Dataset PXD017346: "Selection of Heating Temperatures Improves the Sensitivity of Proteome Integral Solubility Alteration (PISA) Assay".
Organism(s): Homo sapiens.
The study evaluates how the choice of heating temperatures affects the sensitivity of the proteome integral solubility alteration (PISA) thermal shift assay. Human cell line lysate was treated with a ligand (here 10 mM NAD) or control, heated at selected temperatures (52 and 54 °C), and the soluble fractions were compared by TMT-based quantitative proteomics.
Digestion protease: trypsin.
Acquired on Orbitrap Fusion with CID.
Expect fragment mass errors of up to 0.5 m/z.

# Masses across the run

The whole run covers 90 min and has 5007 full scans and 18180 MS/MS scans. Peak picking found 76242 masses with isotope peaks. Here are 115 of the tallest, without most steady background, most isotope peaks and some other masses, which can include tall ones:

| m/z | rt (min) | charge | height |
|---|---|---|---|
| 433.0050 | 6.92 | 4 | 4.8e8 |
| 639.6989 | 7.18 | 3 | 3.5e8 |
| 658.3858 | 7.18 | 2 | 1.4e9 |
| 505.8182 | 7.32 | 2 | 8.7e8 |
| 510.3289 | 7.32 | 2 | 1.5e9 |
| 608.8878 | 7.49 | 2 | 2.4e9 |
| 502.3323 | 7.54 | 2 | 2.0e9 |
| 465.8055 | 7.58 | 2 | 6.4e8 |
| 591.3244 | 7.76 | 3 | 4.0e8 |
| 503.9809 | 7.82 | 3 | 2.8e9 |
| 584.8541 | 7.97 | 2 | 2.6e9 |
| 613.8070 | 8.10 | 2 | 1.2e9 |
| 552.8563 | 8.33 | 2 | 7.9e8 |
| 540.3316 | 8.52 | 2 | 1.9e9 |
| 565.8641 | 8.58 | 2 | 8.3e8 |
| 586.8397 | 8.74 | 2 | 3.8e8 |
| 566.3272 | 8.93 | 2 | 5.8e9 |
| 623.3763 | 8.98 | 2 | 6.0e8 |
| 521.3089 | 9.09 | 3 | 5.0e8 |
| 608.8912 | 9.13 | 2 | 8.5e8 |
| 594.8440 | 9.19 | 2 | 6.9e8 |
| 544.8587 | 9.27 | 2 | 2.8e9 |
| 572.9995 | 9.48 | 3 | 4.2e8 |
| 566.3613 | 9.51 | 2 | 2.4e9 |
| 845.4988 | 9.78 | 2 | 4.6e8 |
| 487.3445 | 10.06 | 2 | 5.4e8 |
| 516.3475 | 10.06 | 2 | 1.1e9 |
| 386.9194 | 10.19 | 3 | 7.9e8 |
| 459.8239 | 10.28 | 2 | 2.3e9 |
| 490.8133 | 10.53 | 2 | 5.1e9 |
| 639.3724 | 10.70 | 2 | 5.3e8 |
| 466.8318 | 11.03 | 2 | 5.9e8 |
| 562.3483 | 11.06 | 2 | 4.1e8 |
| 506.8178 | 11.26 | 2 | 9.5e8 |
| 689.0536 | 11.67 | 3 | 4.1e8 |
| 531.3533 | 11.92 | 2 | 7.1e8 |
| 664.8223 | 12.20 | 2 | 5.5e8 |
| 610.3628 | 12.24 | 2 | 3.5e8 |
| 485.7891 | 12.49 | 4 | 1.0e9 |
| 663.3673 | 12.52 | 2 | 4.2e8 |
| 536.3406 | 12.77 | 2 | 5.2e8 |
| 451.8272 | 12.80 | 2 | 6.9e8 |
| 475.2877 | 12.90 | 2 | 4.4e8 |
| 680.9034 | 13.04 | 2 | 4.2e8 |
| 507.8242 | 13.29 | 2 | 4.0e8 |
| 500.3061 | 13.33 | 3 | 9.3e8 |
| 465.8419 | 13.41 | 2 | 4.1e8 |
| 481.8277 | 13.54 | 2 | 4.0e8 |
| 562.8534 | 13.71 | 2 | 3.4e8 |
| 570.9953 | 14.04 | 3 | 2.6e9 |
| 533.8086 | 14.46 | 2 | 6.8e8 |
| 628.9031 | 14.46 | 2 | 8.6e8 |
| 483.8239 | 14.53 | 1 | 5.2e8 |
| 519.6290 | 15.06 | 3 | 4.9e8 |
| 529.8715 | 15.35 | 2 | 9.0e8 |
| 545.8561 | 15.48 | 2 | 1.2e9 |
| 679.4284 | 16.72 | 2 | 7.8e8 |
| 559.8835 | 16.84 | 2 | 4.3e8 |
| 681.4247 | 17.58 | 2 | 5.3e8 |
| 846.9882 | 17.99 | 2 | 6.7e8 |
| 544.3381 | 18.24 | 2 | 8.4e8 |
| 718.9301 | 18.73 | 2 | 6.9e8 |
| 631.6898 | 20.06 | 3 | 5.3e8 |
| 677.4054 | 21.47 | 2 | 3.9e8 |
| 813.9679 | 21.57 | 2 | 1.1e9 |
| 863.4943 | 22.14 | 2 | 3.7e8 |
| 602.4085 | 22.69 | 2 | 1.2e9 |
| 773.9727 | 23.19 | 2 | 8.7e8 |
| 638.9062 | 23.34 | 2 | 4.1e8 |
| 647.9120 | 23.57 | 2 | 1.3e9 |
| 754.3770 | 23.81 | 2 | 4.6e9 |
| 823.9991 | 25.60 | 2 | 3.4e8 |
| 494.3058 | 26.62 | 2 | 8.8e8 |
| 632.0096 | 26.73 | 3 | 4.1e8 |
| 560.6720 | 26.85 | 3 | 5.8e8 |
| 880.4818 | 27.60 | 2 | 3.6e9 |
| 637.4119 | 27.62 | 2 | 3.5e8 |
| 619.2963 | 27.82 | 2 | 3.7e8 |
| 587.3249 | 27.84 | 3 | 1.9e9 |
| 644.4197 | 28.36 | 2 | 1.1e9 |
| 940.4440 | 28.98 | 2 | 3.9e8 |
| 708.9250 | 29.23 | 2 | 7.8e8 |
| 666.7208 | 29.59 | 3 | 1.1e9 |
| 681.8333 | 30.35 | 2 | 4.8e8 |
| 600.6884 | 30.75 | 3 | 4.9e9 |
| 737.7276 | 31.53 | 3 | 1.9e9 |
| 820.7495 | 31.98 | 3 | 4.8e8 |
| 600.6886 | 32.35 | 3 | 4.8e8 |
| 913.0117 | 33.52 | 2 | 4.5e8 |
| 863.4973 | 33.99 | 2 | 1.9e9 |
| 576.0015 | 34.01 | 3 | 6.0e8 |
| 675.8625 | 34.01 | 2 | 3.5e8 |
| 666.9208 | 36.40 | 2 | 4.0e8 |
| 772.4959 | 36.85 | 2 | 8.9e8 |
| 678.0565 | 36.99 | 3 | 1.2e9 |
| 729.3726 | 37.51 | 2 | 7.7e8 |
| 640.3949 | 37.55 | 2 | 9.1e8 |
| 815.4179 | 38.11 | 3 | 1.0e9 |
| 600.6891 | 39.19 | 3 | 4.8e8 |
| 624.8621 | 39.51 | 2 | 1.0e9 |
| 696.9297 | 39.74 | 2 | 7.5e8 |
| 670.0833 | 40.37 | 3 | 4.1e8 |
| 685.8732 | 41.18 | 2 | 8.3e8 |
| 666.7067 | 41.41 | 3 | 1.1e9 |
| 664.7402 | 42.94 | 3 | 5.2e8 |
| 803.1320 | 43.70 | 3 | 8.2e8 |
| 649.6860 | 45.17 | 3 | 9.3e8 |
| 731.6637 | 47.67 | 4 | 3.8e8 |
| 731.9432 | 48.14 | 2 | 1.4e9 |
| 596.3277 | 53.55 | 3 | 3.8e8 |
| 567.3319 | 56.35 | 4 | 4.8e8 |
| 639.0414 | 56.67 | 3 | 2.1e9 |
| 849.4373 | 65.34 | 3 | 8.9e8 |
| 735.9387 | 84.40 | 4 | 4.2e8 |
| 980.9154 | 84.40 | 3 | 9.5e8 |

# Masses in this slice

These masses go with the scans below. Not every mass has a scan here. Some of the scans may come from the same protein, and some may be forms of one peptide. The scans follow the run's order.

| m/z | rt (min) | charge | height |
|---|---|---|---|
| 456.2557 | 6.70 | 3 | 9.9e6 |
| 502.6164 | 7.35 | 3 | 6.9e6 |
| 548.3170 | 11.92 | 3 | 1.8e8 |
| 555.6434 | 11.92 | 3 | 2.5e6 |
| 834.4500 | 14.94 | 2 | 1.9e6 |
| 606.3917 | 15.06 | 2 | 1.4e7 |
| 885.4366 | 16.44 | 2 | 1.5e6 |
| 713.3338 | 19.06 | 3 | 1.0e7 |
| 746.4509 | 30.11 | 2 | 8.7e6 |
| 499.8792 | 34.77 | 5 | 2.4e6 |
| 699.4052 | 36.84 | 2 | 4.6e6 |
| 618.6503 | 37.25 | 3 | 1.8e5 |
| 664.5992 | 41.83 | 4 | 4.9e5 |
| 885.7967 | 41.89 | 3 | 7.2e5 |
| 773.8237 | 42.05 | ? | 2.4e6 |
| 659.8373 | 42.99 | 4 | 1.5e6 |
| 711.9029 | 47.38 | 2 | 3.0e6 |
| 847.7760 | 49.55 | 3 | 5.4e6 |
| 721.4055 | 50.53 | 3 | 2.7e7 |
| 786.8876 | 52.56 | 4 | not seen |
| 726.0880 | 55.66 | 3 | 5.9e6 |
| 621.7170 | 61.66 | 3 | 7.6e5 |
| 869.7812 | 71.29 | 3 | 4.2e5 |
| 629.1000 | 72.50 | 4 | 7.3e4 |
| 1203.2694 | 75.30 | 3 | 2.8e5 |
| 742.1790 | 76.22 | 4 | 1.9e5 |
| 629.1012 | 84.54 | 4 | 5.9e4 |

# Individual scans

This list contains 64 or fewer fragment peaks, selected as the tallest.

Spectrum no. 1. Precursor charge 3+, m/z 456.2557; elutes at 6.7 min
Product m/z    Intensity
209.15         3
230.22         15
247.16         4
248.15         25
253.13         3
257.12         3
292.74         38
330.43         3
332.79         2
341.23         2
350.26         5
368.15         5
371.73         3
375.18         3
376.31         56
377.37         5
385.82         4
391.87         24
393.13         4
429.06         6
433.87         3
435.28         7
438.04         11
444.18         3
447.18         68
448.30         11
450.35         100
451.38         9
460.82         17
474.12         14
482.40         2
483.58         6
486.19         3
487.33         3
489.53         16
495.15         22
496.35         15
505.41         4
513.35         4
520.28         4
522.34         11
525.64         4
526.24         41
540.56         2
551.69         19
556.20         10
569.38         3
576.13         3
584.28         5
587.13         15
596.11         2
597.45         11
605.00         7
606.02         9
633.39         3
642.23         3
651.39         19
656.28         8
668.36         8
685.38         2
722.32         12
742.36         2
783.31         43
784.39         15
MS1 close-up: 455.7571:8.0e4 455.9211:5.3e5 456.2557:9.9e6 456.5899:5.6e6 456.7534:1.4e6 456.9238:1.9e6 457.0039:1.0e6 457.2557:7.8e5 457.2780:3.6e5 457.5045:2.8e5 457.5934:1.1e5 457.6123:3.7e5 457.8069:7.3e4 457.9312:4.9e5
Identified fragments: 376.31 [y_1], 447.18 [y_2], 584.28 [y_3], 292.74 [y_3^2], 350.26 [y_4^2], 385.82 [y_5^2], 597.45 [b_3], 668.36 [b_4], 783.31 [b_5], 460.82 [b_6^2], 569.38 [a_3], 377.37 [y_1+i], 448.30 [y_2+i], 784.39 [b_5+i]
ID: (+229.16)-GYFADHAK(+229.16)
Reliability: firm
Source protein: Extracellular matrix organizing protein FRAS1 (FRAS1, Q86XX4)

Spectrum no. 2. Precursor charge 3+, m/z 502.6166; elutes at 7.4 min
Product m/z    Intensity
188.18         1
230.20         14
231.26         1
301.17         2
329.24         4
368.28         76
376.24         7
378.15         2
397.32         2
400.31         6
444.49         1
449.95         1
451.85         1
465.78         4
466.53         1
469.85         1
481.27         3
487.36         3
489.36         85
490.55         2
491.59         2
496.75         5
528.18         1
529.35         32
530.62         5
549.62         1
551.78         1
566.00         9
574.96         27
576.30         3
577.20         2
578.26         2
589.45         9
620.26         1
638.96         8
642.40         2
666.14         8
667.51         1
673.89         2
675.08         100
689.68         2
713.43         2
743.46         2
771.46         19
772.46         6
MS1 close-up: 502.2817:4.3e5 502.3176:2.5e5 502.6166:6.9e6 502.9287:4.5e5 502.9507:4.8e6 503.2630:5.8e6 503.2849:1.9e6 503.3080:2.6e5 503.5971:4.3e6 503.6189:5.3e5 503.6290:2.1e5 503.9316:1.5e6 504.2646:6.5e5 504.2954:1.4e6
Identified fragments: 376.24 [y_1], 576.30 [y_3], 713.43 [y_4], 489.36 [y_6^2], 589.45 [y_8^2], 329.24 [b_1], 400.31 [b_2], 529.35 [b_3], 642.40 [b_4], 397.32 [b_5^2], 465.78 [b_6^2], 566.00 [b_8^2], 487.36 [y_2-18], 496.75 [prec-18^3]
ID: (+229.16)-VAEIEHAEK(+229.16) and a sodium ion in place of a proton (+21.982 Da), position not fixed by the fragments
Reliability: good
Source protein: T-complex protein 1 subunit beta (CCT2, P78371)

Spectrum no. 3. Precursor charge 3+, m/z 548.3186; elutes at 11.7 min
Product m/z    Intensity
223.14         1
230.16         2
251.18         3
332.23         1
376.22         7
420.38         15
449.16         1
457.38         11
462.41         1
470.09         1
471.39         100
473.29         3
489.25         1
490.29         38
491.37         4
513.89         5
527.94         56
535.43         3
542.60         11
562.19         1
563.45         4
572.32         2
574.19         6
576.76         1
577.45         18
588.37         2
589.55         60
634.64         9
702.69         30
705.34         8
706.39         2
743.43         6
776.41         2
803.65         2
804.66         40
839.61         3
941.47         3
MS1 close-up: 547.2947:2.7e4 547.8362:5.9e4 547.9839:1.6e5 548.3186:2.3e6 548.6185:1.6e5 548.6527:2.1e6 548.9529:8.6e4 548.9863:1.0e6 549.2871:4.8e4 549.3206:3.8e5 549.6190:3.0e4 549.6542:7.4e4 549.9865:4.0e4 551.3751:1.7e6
Identified fragments: 376.22 [y_1], 490.29 [y_2], 589.55 [y_3], 702.69 [y_4], 839.61 [y_5], 420.38 [y_5^2], 535.43 [y_7^2], 574.19 [b_3], 705.34 [b_4], 804.66 [b_5], 941.47 [b_6], 471.39 [b_6^2], 527.94 [b_7^2], 577.45 [b_8^2], 634.64 [b_9^2], 473.29 [y_2-17], 572.32 [y_3-17], 542.60 [prec-18^3], 491.37 [y_2+i], 706.39 [b_4+i]
ID: (+229.16)-SQEMVHLVNK(+229.16)
Reliability: firm
Source protein: CD44 antigen (CD44, P16070)

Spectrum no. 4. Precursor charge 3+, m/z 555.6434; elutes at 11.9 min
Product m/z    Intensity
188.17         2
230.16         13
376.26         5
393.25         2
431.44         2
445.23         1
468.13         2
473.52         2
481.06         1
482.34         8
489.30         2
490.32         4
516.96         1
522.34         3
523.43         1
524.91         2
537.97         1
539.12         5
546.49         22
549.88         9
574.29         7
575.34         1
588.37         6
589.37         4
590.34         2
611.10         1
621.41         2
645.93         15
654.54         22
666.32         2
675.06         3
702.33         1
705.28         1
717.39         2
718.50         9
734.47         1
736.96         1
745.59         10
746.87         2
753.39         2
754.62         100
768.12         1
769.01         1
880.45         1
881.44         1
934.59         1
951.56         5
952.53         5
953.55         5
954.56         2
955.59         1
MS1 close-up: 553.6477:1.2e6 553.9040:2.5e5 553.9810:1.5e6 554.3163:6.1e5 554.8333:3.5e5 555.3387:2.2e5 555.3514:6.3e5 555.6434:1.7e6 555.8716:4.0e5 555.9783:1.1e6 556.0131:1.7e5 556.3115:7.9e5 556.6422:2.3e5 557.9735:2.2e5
Identified fragments: none made
ID: unidentified

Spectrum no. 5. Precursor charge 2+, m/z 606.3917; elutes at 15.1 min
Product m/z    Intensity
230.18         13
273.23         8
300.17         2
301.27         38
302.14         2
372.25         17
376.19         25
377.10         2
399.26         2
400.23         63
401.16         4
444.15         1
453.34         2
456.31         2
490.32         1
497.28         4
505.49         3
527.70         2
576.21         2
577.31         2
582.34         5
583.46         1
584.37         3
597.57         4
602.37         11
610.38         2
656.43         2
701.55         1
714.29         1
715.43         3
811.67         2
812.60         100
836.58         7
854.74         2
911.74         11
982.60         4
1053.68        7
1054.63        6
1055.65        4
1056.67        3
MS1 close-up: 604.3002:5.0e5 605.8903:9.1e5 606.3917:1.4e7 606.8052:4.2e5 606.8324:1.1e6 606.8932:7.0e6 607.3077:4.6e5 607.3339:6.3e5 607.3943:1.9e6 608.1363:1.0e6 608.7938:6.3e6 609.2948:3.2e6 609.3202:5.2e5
Identified fragments: 376.19 [y_1], 505.49 [y_2], 602.37 [y_3], 715.43 [y_4], 812.60 [y_5], 911.74 [y_6], 456.31 [y_6^2], 301.27 [b_1], 400.23 [b_2], 497.28 [b_3], 836.58 [b_6], 584.37 [y_3-18], 273.23 [a_1], 372.25 [a_2], 597.57 [prec-18^2], 377.10 [y_1+i], 401.16 [b_2+i]
ID: (+229.16)-AVPIPEK(+229.16)
Reliability: firm
Source protein: PRKR-interacting protein 1 (PRKRIP1, Q9H875)

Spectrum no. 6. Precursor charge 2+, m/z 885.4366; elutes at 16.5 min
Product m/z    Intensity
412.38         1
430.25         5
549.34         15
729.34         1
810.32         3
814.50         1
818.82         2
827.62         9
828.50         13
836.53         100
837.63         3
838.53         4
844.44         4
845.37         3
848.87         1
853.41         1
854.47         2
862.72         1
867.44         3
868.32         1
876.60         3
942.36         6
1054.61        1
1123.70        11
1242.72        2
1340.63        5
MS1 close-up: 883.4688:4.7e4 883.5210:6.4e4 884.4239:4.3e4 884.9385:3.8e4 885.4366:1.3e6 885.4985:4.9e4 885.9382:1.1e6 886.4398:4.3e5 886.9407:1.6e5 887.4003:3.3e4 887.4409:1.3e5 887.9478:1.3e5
Identified fragments: 549.34 [y_4], 942.36 [y_7], 1340.63 [y_11], 430.25 [b_2], 828.50 [b_6], 1054.61 [b_8], 844.44 [y_7-98], 1242.72 [y_11-98], 1123.70 [b_9-98], 836.53 [prec-98^2], 876.60 [prec-18^2]
ID: (+229.16)-SLPTTVPES(+79.97)PNYR
Reliability: good
Source protein: La-related protein 1 (LARP1, Q6PKG0)

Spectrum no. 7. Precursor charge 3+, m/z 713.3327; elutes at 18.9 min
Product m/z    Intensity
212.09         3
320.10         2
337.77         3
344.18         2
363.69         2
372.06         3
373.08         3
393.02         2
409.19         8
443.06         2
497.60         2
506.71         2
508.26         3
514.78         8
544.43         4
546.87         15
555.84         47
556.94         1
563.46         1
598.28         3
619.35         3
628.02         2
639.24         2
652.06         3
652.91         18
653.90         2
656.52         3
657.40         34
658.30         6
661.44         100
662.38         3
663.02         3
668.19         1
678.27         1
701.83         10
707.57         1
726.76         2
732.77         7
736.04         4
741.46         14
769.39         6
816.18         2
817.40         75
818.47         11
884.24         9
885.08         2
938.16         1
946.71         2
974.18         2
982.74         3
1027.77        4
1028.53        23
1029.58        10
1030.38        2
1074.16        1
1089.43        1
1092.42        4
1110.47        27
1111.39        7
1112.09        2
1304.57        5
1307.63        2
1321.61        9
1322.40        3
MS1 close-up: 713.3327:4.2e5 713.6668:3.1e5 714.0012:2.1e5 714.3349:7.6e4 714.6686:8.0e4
Identified fragments: 508.26 [y_4], 769.39 [y_6], 884.24 [y_7], 1110.47 [y_9], 555.84 [y_9^2], 1321.61 [y_11], 661.44 [y_11^2], 741.46 [y_12^2], 544.43 [b_3], 657.40 [b_4], 817.40 [b_5], 1028.53 [b_7], 514.78 [b_7^2], 628.02 [b_9^2], 736.04 [b_11^2], 982.74 [b_15^2], 1092.42 [y_9-18], 546.87 [y_9-18^2], 1304.57 [y_11-17], 658.30 [b_4+i], 818.47 [b_5+i], 885.08 [y_7+i], 1029.58 [b_7+i], 1111.39 [y_9+i]
ID: (+229.16)-NVTIC(+57.02)PNPEDTC(+57.02)DFAR
Reliability: firm
Source protein: Mitotic checkpoint serine/threonine-protein kinase BUB1 beta (BUB1B, O60566)

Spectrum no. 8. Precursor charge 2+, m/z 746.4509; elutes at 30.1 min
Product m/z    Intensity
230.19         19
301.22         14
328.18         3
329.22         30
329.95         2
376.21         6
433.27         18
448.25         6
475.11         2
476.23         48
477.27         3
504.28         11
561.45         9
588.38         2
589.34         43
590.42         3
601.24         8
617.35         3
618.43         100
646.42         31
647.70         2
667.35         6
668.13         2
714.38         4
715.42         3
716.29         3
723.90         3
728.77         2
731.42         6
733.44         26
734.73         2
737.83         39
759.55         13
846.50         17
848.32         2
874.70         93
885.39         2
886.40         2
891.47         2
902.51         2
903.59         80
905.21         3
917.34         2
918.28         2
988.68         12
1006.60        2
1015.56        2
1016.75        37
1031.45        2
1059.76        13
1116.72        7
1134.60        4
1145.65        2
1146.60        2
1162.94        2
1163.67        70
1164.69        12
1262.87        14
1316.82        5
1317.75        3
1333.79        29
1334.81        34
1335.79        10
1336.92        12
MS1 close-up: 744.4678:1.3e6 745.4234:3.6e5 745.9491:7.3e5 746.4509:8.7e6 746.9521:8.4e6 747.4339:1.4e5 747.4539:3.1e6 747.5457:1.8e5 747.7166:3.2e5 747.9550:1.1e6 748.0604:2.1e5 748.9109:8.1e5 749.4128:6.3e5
Identified fragments: 376.21 [y_1], 433.27 [y_2], 504.28 [y_3], 618.43 [y_4], 733.44 [y_5], 846.50 [y_6], 903.59 [y_7], 1016.75 [y_8], 1163.67 [y_9], 329.22 [b_1], 476.23 [b_2], 589.34 [b_3], 646.42 [b_4], 759.55 [b_5], 874.70 [b_6], 988.68 [b_7], 1059.76 [b_8], 1116.72 [b_9], 601.24 [y_4-17], 1146.60 [y_9-17], 301.22 [a_1], 448.25 [a_2], 561.45 [a_3], 731.42 [a_5], 737.83 [prec-18^2], 477.27 [b_2+i], 590.42 [b_3+i], 1164.69 [y_9+i]
ID: (+229.16)-VFLGLDNAGK(+229.16)
Reliability: firm
Source protein: Small COPII coat GTPase SAR1A (SAR1A, Q9NR31) (or a close relative)

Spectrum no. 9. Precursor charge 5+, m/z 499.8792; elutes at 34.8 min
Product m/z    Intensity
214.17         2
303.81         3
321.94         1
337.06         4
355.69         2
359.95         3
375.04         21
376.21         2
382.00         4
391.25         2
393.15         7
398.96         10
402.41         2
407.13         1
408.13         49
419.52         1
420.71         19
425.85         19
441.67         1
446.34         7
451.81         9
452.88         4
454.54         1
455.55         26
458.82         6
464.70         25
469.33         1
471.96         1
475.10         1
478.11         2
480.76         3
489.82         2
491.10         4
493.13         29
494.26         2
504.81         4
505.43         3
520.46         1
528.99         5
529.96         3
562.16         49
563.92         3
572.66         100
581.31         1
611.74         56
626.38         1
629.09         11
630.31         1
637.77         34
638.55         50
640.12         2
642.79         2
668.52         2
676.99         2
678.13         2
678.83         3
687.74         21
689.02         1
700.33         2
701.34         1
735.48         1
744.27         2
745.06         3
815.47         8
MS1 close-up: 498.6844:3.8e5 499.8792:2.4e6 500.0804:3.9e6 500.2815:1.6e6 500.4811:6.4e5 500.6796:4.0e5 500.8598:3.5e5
Identified fragments: 700.33 [y_5], 464.70 [y_7^2], 528.99 [y_8^2], 572.66 [y_9^2], 637.77 [y_10^2], 687.74 [y_11^2], 455.55 [b_6^2], 504.81 [b_7^2], 562.16 [b_8^2], 611.74 [b_9^2], 629.09 [y_10-18^2], 701.34 [y_5+i]
ID: (+229.16)-HSVEVQVNVMSENILT(-18.01)GAK(+229.16)
Reliability: tentative
Next best: (+229.16)-HSVEVQVNVMSE(-18.01)NILTGAK(+229.16) (speculative); (+229.16)-HSVEVQVNVMS(-18.01)ENILTGAK(+229.16) (speculative)
The site of the modification is ambiguous.
Source protein: Cytosolic acyl coenzyme A thioester hydrolase (ACOT7, O00154), if the peptide is right

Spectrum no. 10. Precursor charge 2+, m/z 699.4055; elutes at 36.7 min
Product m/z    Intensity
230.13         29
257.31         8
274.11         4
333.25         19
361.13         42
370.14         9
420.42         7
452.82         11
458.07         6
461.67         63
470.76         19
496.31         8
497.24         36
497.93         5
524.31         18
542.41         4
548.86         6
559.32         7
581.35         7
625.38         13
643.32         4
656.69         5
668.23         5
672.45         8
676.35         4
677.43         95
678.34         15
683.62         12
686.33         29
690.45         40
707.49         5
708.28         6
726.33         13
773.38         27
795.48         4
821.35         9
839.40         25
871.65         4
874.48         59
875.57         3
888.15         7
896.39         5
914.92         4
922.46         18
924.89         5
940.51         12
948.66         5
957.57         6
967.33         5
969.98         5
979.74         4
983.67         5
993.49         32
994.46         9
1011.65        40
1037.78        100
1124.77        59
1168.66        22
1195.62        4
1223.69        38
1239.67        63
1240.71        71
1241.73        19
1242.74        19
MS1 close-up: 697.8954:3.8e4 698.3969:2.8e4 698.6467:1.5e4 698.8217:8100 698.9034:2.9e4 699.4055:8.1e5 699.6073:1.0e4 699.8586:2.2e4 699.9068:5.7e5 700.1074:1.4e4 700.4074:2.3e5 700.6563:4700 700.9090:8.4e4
Identified fragments: 274.11 [y_2], 559.32 [y_5], 672.45 [y_6], 773.38 [y_7], 874.48 [y_8], 1037.78 [y_9], 361.13 [b_1], 524.31 [b_2], 625.38 [b_3], 726.33 [b_4], 839.40 [b_5], 940.51 [b_6], 1011.65 [b_7], 1124.77 [b_8], 1223.69 [b_9], 257.31 [y_2-17], 370.14 [y_3-17], 542.41 [y_5-17], 708.28 [b_4-18], 821.35 [b_5-18], 922.46 [b_6-18], 993.49 [b_7-18], 333.25 [a_1], 496.31 [a_2], 1195.62 [a_9], 690.45 [prec-18^2], 875.57 [y_8+i], 994.46 [b_7-18+i]
ID: (+229.16)-MYTTLTALVR
Reliability: firm
Source protein: Fanconi anemia group I protein (FANCI, Q9NVI1)

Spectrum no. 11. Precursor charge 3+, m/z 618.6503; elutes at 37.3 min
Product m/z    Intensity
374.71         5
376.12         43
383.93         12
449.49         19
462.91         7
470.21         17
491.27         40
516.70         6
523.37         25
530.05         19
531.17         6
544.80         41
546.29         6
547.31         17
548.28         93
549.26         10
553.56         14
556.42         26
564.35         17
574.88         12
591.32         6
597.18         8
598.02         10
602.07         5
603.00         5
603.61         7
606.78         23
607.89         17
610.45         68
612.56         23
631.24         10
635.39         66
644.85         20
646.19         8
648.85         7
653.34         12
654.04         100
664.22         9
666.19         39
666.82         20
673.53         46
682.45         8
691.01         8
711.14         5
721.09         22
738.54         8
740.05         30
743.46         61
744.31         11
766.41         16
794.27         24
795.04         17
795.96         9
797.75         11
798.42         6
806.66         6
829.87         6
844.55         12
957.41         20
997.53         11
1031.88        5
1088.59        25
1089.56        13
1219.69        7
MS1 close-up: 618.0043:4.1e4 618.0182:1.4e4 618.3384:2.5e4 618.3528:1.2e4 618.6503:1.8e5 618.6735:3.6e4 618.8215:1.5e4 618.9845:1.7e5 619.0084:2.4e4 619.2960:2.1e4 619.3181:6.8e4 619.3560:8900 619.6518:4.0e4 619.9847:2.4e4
Identified fragments: 376.12 [y_1], 491.27 [y_2], 548.28 [y_3], 635.39 [y_4], 766.41 [y_5], 383.93 [y_5^2], 449.49 [y_6^2], 556.42 [y_8^2], 844.55 [b_7], 957.41 [b_8], 1088.59 [b_9], 544.80 [b_9^2], 1219.69 [b_10], 610.45 [b_10^2], 654.04 [b_11^2], 682.45 [b_12^2], 740.05 [b_13^2], 470.21 [b_8-18^2], 644.85 [b_11-18^2], 673.53 [b_12-18^2], 549.26 [y_3+i], 1089.56 [b_9+i]
ID: LQQELMTLMMSGDK(+229.16)
Reliability: firm
Source protein: Ubiquitin-conjugating enzyme E2 C (UBE2C, O00762)

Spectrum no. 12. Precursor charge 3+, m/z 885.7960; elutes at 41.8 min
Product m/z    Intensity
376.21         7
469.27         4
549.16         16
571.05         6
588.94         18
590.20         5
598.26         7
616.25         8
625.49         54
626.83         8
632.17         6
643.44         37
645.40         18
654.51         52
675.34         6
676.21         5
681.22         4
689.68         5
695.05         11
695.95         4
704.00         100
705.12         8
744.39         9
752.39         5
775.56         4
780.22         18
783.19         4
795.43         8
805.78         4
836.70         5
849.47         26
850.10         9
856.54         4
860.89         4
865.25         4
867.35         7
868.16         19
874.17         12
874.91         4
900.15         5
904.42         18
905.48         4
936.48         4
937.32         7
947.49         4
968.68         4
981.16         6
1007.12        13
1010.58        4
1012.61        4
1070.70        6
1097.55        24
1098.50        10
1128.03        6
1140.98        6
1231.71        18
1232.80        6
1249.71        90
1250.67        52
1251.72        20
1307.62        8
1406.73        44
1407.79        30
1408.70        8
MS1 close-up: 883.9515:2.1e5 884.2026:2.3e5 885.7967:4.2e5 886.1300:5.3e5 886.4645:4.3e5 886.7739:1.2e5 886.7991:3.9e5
Identified fragments: 376.21 [y_1], 643.44 [y_4], 744.39 [y_5], 904.42 [y_6], 1249.71 [y_9], 780.22 [y_12^2], 1012.61 [y_16^2], 795.43 [b_5], 1010.58 [b_7], 1097.55 [b_8], 1307.62 [b_10], 654.51 [b_10^2], 1406.73 [b_11], 704.00 [b_11^2], 752.39 [b_12^2], 1007.12 [b_16^2], 1231.71 [y_9-18], 645.40 [b_10-18^2], 695.05 [b_11-18^2], 947.49 [b_15-18^2], 625.49 [y_4-18 or y_9^2], 905.48 [y_6+i], 1098.50 [b_8+i], 1232.80 [y_9-18+i], 1250.67 [y_9+i], 1407.79 [b_11+i]
ID: (+229.16)-SDAEYTNSPLVPTFC(+57.02)TPGLK(+229.16)
Reliability: firm
Source protein: Spindle and kinetochore-associated protein 3 (SKA3, Q8IX90)

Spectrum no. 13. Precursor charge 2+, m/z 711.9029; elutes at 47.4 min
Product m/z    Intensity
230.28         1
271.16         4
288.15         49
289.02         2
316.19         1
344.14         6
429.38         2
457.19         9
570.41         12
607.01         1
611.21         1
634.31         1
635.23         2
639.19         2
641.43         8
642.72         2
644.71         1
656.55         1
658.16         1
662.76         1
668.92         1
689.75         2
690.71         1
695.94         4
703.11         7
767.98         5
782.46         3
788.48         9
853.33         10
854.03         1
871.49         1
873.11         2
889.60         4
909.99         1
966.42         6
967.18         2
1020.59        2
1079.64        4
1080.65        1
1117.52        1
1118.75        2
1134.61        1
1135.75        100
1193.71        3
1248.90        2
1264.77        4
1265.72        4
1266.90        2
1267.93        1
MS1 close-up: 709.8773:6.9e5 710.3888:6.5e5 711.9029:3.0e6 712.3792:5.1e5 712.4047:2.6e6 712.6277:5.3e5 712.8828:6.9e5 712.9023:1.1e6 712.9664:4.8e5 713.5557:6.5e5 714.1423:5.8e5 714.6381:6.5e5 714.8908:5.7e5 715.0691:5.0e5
Identified fragments: 288.15 [y_2], 782.46 [y_6], 853.33 [y_7], 966.42 [y_8], 1079.64 [y_9], 344.14 [b_1], 457.19 [b_2], 570.41 [b_3], 641.43 [b_4], 788.48 [b_5], 889.60 [b_6], 1020.59 [b_7], 1135.75 [b_8], 1248.90 [b_9], 271.16 [y_2-17], 1118.75 [b_8-17], 429.38 [a_2], 703.11 [prec-18^2], 1080.65 [y_9+i]
ID: (+229.16)-NLIAFTMDLR
Reliability: firm
Source protein: Mediator of RNA polymerase II transcription subunit 16 (MED16, Q9Y2X0)

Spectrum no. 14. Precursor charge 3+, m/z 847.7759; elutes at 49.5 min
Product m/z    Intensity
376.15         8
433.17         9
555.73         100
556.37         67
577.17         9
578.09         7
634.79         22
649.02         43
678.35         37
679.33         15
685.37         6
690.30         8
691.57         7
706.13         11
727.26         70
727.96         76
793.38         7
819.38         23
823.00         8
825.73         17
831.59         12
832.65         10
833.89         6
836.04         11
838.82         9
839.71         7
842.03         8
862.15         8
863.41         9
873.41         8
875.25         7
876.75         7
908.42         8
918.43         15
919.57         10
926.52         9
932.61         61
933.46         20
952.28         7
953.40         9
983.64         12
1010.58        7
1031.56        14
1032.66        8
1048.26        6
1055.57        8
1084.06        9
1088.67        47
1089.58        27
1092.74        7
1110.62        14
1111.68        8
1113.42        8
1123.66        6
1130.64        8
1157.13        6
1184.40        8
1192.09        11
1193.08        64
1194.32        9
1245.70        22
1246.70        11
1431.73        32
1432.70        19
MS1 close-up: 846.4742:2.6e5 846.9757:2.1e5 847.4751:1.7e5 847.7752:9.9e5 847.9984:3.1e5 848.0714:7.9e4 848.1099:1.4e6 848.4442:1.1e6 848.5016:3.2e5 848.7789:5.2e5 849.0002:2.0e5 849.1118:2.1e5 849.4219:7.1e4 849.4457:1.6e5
Identified fragments: none made
ID: unassigned

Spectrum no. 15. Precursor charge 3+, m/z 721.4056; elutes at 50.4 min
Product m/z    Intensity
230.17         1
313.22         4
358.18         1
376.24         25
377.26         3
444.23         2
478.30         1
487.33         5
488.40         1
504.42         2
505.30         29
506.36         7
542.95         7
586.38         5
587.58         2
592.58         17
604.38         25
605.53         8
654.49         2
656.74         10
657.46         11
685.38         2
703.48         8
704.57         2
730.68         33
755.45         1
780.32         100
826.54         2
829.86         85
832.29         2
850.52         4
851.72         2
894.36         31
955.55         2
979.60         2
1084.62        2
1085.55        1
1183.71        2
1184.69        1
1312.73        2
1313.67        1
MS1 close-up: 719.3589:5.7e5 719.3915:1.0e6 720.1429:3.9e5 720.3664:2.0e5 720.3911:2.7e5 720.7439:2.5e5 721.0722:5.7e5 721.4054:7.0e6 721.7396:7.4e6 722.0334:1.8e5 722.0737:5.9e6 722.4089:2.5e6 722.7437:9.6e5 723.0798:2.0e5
Identified fragments: 376.24 [y_1], 505.30 [y_2], 604.38 [y_3], 703.48 [y_4], 850.52 [y_5], 979.60 [y_6], 444.23 [b_2], 654.49 [b_4], 755.45 [b_5], 826.54 [b_6], 955.55 [b_7], 1084.62 [b_8], 542.95 [b_8^2], 1183.71 [b_9], 592.58 [b_9^2], 1312.73 [b_10], 656.74 [b_10^2], 730.68 [b_11^2], 780.32 [b_12^2], 829.86 [b_13^2], 894.36 [b_14^2], 487.33 [y_2-18], 586.38 [y_3-18], 377.26 [y_1+i], 488.40 [y_2-18+i], 506.36 [y_2+i], 605.53 [y_3+i], 1085.55 [b_8+i], 1184.69 [b_9+i], 1313.67 [b_10+i]
ID: (+229.16)-DVPLTAEEVEFVVEK(+229.16)
Reliability: firm
Source protein: Fanconi anemia group I protein (FANCI, Q9NVI1)

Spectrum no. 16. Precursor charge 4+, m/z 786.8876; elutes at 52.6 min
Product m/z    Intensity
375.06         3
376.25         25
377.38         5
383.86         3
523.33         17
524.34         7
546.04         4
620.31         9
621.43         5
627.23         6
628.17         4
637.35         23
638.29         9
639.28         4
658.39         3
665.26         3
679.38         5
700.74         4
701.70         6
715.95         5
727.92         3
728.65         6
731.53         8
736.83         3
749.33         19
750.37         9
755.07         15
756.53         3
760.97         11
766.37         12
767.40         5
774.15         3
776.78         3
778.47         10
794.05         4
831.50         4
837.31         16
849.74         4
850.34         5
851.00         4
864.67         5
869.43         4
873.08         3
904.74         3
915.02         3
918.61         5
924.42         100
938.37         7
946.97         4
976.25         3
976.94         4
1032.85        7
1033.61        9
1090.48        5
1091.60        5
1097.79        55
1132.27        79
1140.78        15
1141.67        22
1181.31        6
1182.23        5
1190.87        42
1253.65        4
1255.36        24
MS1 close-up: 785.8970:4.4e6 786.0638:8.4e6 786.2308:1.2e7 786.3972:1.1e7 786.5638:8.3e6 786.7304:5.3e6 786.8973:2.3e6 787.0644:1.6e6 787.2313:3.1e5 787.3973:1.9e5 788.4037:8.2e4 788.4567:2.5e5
Identified fragments: 376.25 [y_1], 523.33 [y_2], 637.35 [y_3], 766.37 [y_4], 837.31 [y_12^2], 658.39 [b_4], 1090.48 [b_8], 1253.65 [b_9], 1140.78 [b_18^2], 620.31 [y_3-17], 749.33 [y_4-17], 377.38 [y_1+i], 524.34 [y_2+i], 638.29 [y_3+i], 750.37 [y_4-17+i], 767.40 [y_4+i]
ID: (+229.16)-EGLEMGDEYFANLDHIESVENFK(+229.16)
Reliability: firm
Source protein: Histone-lysine N-methyltransferase SETDB1 (SETDB1, Q15047)

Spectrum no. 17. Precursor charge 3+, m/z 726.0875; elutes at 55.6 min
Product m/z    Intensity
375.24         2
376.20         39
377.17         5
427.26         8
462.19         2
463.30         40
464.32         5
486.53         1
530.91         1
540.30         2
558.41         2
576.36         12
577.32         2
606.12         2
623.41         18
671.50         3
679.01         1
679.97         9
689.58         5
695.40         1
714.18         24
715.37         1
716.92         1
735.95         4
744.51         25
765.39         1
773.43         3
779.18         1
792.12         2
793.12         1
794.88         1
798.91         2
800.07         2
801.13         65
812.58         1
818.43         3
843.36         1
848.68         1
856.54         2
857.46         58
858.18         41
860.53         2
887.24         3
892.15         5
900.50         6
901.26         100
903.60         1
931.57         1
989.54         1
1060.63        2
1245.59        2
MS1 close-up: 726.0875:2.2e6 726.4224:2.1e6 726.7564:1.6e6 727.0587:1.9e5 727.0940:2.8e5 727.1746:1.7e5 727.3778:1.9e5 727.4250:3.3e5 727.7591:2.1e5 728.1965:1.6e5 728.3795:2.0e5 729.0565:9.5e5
Identified fragments: 376.20 [y_1], 463.30 [y_2], 576.36 [y_3], 689.58 [y_4], 818.43 [y_5], 773.43 [b_5], 1245.59 [b_10], 623.41 [b_10^2], 679.97 [b_11^2], 744.51 [b_12^2], 801.13 [b_13^2], 857.46 [b_14^2], 901.26 [b_15^2], 427.26 [b_2-17], 792.12 [b_13-18^2], 892.15 [b_15-18^2], 377.17 [y_1+i], 464.32 [y_2+i], 577.32 [y_3+i]
ID: (+229.16)-ITSELSEANALELLSK(+229.16)
Reliability: firm
Source protein: Telomere-associated protein RIF1 (RIF1, Q5UIP0)

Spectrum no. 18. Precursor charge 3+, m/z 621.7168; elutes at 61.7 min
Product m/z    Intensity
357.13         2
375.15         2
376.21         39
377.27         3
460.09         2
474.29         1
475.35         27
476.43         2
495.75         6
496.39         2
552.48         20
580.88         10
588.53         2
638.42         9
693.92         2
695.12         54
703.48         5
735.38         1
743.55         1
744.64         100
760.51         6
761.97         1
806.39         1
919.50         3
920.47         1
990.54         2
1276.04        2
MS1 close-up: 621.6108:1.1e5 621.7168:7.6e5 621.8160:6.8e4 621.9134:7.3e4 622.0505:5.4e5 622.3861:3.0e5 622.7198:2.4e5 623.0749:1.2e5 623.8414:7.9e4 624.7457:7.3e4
Identified fragments: 376.21 [y_1], 475.35 [y_2], 703.48 [y_4], 760.51 [y_5], 735.38 [b_5], 919.50 [b_7], 990.54 [b_8], 495.75 [b_8^2], 552.48 [b_9^2], 580.88 [b_10^2], 638.42 [b_11^2], 695.12 [b_12^2], 744.64 [b_13^2], 377.27 [y_1+i], 476.43 [y_2+i], 920.47 [b_7+i]
ID: (+229.16)-TSFIGAIAIGDLVK(+229.16)
Reliability: firm
Source protein: T-complex protein 1 subunit beta (CCT2, P78371)

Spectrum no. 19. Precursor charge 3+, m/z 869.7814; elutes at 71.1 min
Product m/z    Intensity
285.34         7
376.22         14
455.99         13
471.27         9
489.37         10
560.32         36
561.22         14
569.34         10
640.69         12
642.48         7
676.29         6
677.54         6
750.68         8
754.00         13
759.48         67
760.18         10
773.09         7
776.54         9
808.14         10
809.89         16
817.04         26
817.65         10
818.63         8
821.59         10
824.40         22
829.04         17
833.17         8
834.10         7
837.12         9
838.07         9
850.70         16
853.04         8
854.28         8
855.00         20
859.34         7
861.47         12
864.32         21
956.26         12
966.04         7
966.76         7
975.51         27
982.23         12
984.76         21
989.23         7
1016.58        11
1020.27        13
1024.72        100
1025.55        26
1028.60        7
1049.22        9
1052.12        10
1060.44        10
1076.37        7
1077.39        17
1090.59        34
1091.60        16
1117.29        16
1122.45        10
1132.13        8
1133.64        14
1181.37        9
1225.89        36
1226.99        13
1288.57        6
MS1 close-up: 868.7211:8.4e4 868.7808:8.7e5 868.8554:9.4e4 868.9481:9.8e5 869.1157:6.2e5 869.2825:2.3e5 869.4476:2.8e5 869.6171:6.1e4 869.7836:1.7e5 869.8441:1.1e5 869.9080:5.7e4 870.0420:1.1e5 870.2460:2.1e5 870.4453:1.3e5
Identified fragments: none made
ID: no peptide assigned

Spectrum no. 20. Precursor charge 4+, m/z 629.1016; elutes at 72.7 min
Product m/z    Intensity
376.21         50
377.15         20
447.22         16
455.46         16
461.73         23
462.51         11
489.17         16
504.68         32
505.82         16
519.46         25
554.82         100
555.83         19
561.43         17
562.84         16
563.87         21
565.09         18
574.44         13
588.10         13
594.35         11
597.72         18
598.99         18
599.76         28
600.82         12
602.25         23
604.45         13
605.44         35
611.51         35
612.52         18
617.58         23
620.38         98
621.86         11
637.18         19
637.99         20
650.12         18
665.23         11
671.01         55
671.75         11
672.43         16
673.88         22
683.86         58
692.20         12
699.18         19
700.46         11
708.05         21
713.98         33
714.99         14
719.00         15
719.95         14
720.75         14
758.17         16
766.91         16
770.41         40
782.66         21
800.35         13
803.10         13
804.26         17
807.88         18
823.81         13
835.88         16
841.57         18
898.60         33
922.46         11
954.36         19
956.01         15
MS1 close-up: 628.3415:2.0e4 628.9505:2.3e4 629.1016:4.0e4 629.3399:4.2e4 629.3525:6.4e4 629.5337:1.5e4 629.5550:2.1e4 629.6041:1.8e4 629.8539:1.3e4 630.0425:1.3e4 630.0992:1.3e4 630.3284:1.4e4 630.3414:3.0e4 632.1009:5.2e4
Identified fragments: 376.21 [y_1], 447.22 [y_2], 605.44 [y_4], 803.10 [y_13^2], 455.46 [b_6^2], 611.51 [b_9^2], 720.75 [b_11^2], 898.60 [b_14^2], 504.68 [b_7^2 or y_3]
ID: (+229.16)-HSVEVQVNVMSENILTGAK(+229.16)
Reliability: firm
Source protein: Cytosolic acyl coenzyme A thioester hydrolase (ACOT7, O00154)

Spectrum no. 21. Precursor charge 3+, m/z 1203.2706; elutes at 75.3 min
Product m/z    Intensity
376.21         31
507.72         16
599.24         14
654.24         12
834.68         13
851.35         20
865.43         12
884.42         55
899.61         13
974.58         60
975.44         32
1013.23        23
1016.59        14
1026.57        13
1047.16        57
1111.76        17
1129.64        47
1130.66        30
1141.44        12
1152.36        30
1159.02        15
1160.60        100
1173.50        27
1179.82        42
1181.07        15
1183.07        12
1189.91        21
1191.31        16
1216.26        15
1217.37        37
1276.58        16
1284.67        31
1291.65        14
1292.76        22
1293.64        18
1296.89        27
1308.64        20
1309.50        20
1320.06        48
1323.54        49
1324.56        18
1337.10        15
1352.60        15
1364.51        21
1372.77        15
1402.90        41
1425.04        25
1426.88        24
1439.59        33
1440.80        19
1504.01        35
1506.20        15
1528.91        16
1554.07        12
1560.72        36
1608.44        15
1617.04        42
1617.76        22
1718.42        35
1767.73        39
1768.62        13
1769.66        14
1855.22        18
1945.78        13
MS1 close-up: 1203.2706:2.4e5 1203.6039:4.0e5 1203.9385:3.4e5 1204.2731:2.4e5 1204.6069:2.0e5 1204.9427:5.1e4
Identified fragments: 376.21 [y_1], 974.58 [y_6], 1160.60 [y_8], 1323.54 [y_9], 1159.02 [y_18^2], 1608.44 [y_25^2], 865.43 [b_5], 1129.64 [b_7], 1439.59 [b_9], 1767.73 [b_12], 884.42 [b_12^2], 1504.01 [b_23^2], 1617.04 [b_25^2], 1308.64 [b_20-18^2], 975.44 [y_6+i], 1130.66 [b_7+i], 1324.56 [y_9+i], 1768.62 [b_12+i]
ID: (+229.16)-YMNNITYYFDNVSSTELYSVDQELLK(+229.16)
Reliability: good
Source protein: La-related protein 1 (LARP1, Q6PKG0)

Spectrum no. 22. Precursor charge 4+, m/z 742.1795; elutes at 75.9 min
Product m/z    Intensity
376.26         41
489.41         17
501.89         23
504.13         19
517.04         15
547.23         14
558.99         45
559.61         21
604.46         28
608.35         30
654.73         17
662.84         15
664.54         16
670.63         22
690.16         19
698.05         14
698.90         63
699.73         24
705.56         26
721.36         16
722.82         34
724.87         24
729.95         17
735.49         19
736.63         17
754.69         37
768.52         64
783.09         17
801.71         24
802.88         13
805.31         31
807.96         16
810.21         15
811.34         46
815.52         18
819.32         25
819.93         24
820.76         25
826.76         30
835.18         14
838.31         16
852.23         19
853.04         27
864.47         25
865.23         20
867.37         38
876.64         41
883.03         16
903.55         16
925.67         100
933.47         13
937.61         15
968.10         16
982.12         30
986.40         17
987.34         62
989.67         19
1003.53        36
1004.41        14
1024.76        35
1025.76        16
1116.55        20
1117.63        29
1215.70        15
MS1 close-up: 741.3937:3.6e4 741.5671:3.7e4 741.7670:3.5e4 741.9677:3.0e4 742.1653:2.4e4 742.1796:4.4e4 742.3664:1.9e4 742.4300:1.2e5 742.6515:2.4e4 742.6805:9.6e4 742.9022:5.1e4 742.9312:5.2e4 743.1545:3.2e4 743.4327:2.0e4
Identified fragments: 376.26 [y_1], 489.41 [y_2], 604.46 [y_3], 989.67 [y_6], 698.90 [y_10^2], 819.32 [y_12^2], 925.67 [y_14^2], 982.12 [y_15^2], 1003.53 [b_7], 1116.55 [b_8], 1215.70 [b_9], 721.36 [b_11^2], 805.31 [b_13-18^2], 1004.41 [b_7+i]
ID: (+229.16)-VLLFDDALVLLQGHNVHTFDLK(+229.16)
Reliability: firm
Source protein: ALS2 C-terminal-like protein (ALS2CL, Q60I27)

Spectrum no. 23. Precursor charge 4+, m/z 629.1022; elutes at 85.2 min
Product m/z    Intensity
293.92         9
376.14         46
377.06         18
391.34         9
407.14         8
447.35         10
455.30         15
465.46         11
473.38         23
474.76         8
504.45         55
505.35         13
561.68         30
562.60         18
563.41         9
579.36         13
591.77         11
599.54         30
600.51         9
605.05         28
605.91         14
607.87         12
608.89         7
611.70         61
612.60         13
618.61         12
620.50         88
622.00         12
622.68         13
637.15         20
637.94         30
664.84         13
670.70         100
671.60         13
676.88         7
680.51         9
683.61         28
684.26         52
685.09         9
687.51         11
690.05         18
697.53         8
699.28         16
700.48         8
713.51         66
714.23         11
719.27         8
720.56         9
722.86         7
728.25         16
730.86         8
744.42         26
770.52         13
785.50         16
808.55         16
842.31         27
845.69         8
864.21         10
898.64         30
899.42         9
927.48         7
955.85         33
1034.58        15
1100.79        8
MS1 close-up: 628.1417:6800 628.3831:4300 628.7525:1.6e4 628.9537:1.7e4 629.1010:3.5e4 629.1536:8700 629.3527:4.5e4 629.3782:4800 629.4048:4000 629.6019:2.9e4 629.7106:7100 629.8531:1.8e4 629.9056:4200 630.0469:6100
Same precursor as scan 20, but 13 min later. Recurring here: scan 20's b_6^2, b_9^2, b_11^2, b_14^2, y_1 and y_2.
Identified fragments: 376.14 [y_1], 447.35 [y_2], 504.45 [y_3], 473.38 [y_7^2], 391.34 [b_5^2], 455.30 [b_6^2], 561.68 [b_8^2], 611.70 [b_9^2], 676.88 [b_10^2], 720.56 [b_11^2], 842.31 [b_13^2], 898.64 [b_14^2], 927.48 [y_7-18], 505.35 [y_3+i]
ID: (+229.16)-HSVEVQVNVMSENILTGAK(+229.16)
Reliability: firm
Source protein: Cytosolic acyl coenzyme A thioester hydrolase (ACOT7, O00154)

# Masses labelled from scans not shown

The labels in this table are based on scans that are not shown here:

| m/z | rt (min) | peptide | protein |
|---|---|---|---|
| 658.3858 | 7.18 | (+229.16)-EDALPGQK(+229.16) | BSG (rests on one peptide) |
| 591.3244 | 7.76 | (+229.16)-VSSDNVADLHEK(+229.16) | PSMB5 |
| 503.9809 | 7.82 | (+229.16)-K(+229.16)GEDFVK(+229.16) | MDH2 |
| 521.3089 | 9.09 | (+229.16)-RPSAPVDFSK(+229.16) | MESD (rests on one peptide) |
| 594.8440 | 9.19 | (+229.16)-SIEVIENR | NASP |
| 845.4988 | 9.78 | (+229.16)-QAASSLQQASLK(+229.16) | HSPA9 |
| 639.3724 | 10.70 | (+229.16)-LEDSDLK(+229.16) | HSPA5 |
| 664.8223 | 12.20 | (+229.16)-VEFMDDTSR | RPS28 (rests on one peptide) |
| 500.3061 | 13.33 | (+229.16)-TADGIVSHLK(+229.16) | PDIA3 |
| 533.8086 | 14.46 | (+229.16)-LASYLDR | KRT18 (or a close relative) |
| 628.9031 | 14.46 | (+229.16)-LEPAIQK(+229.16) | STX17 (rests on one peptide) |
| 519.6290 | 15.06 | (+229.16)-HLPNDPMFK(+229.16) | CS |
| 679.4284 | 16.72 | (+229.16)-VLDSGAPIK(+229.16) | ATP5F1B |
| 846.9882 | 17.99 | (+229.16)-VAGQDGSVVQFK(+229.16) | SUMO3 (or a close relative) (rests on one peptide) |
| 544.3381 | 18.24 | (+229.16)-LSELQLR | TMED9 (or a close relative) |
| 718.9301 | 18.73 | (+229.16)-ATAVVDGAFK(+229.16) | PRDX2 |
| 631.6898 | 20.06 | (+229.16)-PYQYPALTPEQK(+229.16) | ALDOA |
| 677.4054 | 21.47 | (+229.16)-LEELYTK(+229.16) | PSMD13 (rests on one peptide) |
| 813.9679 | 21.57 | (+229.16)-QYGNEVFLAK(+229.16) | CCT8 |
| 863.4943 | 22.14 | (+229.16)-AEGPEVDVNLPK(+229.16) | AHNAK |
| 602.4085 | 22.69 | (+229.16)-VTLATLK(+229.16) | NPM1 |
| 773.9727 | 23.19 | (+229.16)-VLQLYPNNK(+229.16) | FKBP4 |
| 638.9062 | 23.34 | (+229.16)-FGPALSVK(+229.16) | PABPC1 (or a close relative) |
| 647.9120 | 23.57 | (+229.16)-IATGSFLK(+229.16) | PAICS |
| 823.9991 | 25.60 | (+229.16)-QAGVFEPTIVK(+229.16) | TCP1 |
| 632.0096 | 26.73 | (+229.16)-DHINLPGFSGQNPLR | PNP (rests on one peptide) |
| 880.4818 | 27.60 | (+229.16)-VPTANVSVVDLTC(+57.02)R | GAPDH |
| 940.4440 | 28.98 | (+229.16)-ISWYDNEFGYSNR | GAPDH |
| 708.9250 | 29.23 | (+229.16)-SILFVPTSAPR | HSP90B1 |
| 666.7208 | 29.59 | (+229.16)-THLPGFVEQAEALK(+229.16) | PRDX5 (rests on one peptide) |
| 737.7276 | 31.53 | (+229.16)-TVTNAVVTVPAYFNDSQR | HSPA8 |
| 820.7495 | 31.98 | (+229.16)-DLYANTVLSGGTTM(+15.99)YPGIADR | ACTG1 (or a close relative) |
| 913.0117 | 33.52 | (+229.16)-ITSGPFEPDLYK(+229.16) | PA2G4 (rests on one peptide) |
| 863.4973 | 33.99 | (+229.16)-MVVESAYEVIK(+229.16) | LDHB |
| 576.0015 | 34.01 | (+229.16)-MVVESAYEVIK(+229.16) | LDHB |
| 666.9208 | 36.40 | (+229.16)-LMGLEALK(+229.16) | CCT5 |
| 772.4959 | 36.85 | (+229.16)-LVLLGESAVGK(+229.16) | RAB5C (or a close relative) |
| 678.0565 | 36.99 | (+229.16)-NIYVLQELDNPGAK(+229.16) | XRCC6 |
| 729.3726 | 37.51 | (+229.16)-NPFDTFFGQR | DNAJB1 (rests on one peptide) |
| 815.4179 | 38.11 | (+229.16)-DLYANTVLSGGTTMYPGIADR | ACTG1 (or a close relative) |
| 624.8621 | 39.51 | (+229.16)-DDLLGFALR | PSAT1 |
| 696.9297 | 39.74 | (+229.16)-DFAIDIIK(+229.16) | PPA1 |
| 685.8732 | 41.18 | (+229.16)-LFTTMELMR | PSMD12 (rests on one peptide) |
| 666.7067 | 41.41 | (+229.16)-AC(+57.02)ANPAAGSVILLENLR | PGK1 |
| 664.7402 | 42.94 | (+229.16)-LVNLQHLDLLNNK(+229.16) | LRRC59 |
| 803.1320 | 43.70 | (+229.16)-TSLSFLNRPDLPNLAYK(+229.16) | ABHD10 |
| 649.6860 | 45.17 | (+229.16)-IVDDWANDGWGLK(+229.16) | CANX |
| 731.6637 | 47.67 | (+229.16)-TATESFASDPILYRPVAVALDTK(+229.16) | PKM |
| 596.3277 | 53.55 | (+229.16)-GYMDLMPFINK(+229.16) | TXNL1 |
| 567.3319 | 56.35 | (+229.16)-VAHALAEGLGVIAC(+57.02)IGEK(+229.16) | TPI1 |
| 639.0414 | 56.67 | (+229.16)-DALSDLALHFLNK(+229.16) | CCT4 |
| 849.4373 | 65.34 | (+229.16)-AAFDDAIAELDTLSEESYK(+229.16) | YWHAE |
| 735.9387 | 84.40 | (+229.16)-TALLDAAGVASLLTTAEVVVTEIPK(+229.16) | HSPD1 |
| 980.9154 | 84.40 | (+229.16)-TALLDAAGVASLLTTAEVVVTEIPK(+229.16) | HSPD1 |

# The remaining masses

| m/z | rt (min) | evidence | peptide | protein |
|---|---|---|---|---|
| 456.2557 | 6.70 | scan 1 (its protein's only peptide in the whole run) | (+229.16)-GYFADHAK(+229.16) | FRAS1 (rests on one peptide) |
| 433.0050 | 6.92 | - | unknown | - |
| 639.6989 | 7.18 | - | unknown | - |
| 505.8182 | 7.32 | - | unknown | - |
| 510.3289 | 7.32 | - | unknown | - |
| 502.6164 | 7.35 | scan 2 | (+229.16)-VAEIEHAEK(+229.16) + a sodium ion in place of a proton (+21.982 Da) (site open) | CCT2 |
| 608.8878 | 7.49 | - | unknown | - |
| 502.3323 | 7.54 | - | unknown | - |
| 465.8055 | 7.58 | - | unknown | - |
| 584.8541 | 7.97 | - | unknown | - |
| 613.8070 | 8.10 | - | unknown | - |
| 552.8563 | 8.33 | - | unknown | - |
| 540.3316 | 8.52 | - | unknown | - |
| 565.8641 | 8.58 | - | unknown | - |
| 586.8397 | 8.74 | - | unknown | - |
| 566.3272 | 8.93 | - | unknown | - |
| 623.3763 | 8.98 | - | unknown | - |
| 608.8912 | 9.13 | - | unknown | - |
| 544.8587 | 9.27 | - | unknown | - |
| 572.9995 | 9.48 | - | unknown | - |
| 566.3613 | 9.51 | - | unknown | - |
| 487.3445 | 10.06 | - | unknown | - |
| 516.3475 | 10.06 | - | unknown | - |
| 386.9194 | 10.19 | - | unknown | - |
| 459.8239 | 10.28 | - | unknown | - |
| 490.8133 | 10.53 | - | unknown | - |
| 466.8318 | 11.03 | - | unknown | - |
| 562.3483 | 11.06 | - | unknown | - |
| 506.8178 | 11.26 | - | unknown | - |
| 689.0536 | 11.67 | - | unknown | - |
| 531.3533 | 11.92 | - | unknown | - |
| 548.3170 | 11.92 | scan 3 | (+229.16)-SQEMVHLVNK(+229.16) | CD44 |
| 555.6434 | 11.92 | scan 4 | unknown | - |
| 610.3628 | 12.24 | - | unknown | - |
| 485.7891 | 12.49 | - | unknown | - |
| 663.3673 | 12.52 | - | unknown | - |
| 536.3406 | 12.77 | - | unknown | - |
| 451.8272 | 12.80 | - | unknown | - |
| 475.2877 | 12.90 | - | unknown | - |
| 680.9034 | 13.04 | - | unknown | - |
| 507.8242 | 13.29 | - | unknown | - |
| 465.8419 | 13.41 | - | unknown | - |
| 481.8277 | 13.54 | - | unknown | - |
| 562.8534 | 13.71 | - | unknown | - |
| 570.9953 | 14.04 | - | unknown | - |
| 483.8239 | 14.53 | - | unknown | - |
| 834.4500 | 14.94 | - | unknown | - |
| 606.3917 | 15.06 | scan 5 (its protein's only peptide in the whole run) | (+229.16)-AVPIPEK(+229.16) | PRKRIP1 (rests on one peptide) |
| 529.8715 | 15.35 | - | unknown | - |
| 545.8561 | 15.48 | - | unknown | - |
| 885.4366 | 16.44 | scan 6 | (+229.16)-SLPTTVPES(+79.97)PNYR | LARP1 |
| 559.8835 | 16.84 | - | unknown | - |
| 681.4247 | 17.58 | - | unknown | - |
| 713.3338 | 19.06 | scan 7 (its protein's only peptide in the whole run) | (+229.16)-NVTIC(+57.02)PNPEDTC(+57.02)DFAR | BUB1B (rests on one peptide) |
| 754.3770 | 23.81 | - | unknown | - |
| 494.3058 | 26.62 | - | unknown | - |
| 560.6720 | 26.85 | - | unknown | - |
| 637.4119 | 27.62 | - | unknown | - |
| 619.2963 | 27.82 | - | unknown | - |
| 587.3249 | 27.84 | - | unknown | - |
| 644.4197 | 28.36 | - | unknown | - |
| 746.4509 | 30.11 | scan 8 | (+229.16)-VFLGLDNAGK(+229.16) | SAR1A (or a close relative) |
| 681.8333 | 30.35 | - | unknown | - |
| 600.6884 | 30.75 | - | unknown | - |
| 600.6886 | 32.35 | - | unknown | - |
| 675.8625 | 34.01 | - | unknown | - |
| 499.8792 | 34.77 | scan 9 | (+229.16)-HSVEVQVNVMSENILT(-18.01)GAK(+229.16) (only a guess) | ACOT7, if the peptide is right |
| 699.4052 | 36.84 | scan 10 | (+229.16)-MYTTLTALVR | FANCI |
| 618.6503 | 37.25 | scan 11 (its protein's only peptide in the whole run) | LQQELMTLMMSGDK(+229.16) | UBE2C (rests on one peptide) |
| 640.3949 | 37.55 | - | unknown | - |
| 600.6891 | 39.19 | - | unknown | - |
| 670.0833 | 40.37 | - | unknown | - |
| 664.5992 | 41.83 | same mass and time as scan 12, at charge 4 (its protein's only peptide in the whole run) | (+229.16)-SDAEYTNSPLVPTFC(+57.02)TPGLK(+229.16) | SKA3 (rests on one peptide) |
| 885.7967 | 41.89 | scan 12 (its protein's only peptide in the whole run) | (+229.16)-SDAEYTNSPLVPTFC(+57.02)TPGLK(+229.16) | SKA3 (rests on one peptide) |
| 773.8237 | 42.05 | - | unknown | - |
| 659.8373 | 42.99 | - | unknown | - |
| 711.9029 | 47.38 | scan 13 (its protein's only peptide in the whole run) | (+229.16)-NLIAFTMDLR | MED16 (rests on one peptide) |
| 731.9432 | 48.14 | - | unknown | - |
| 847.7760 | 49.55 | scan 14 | unknown | - |
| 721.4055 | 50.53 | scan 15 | (+229.16)-DVPLTAEEVEFVVEK(+229.16) | FANCI |
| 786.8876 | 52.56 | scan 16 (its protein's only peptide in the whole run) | (+229.16)-EGLEMGDEYFANLDHIESVENFK(+229.16) | SETDB1 (rests on one peptide) |
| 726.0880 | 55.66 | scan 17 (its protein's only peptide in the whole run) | (+229.16)-ITSELSEANALELLSK(+229.16) | RIF1 (rests on one peptide) |
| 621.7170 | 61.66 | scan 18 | (+229.16)-TSFIGAIAIGDLVK(+229.16) | CCT2 |
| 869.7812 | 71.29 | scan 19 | unknown | - |
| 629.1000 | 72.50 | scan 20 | (+229.16)-HSVEVQVNVMSENILTGAK(+229.16) | ACOT7 |
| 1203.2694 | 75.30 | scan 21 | (+229.16)-YMNNITYYFDNVSSTELYSVDQELLK(+229.16) | LARP1 |
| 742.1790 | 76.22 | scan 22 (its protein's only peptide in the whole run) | (+229.16)-VLLFDDALVLLQGHNVHTFDLK(+229.16) | ALS2CL (rests on one peptide) |
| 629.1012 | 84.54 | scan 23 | (+229.16)-HSVEVQVNVMSENILTGAK(+229.16) | ACOT7 |

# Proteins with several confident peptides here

- Scans 2 and 18: 2 peptides of T-complex protein 1 subunit beta (CCT2, P78371). These scans cover residues 27-40 and 264-272 of its 535 residues.
- Scans 6 and 21: 2 peptides of La-related protein 1 (LARP1, Q6PKG0). These scans cover residues 379-404 and 766-778 of its 1096 residues.
- Scans 10 and 15: 2 peptides of Fanconi anemia group I protein (FANCI, Q9NVI1). These scans cover residues 183-197 and 1169-1178 of its 1328 residues.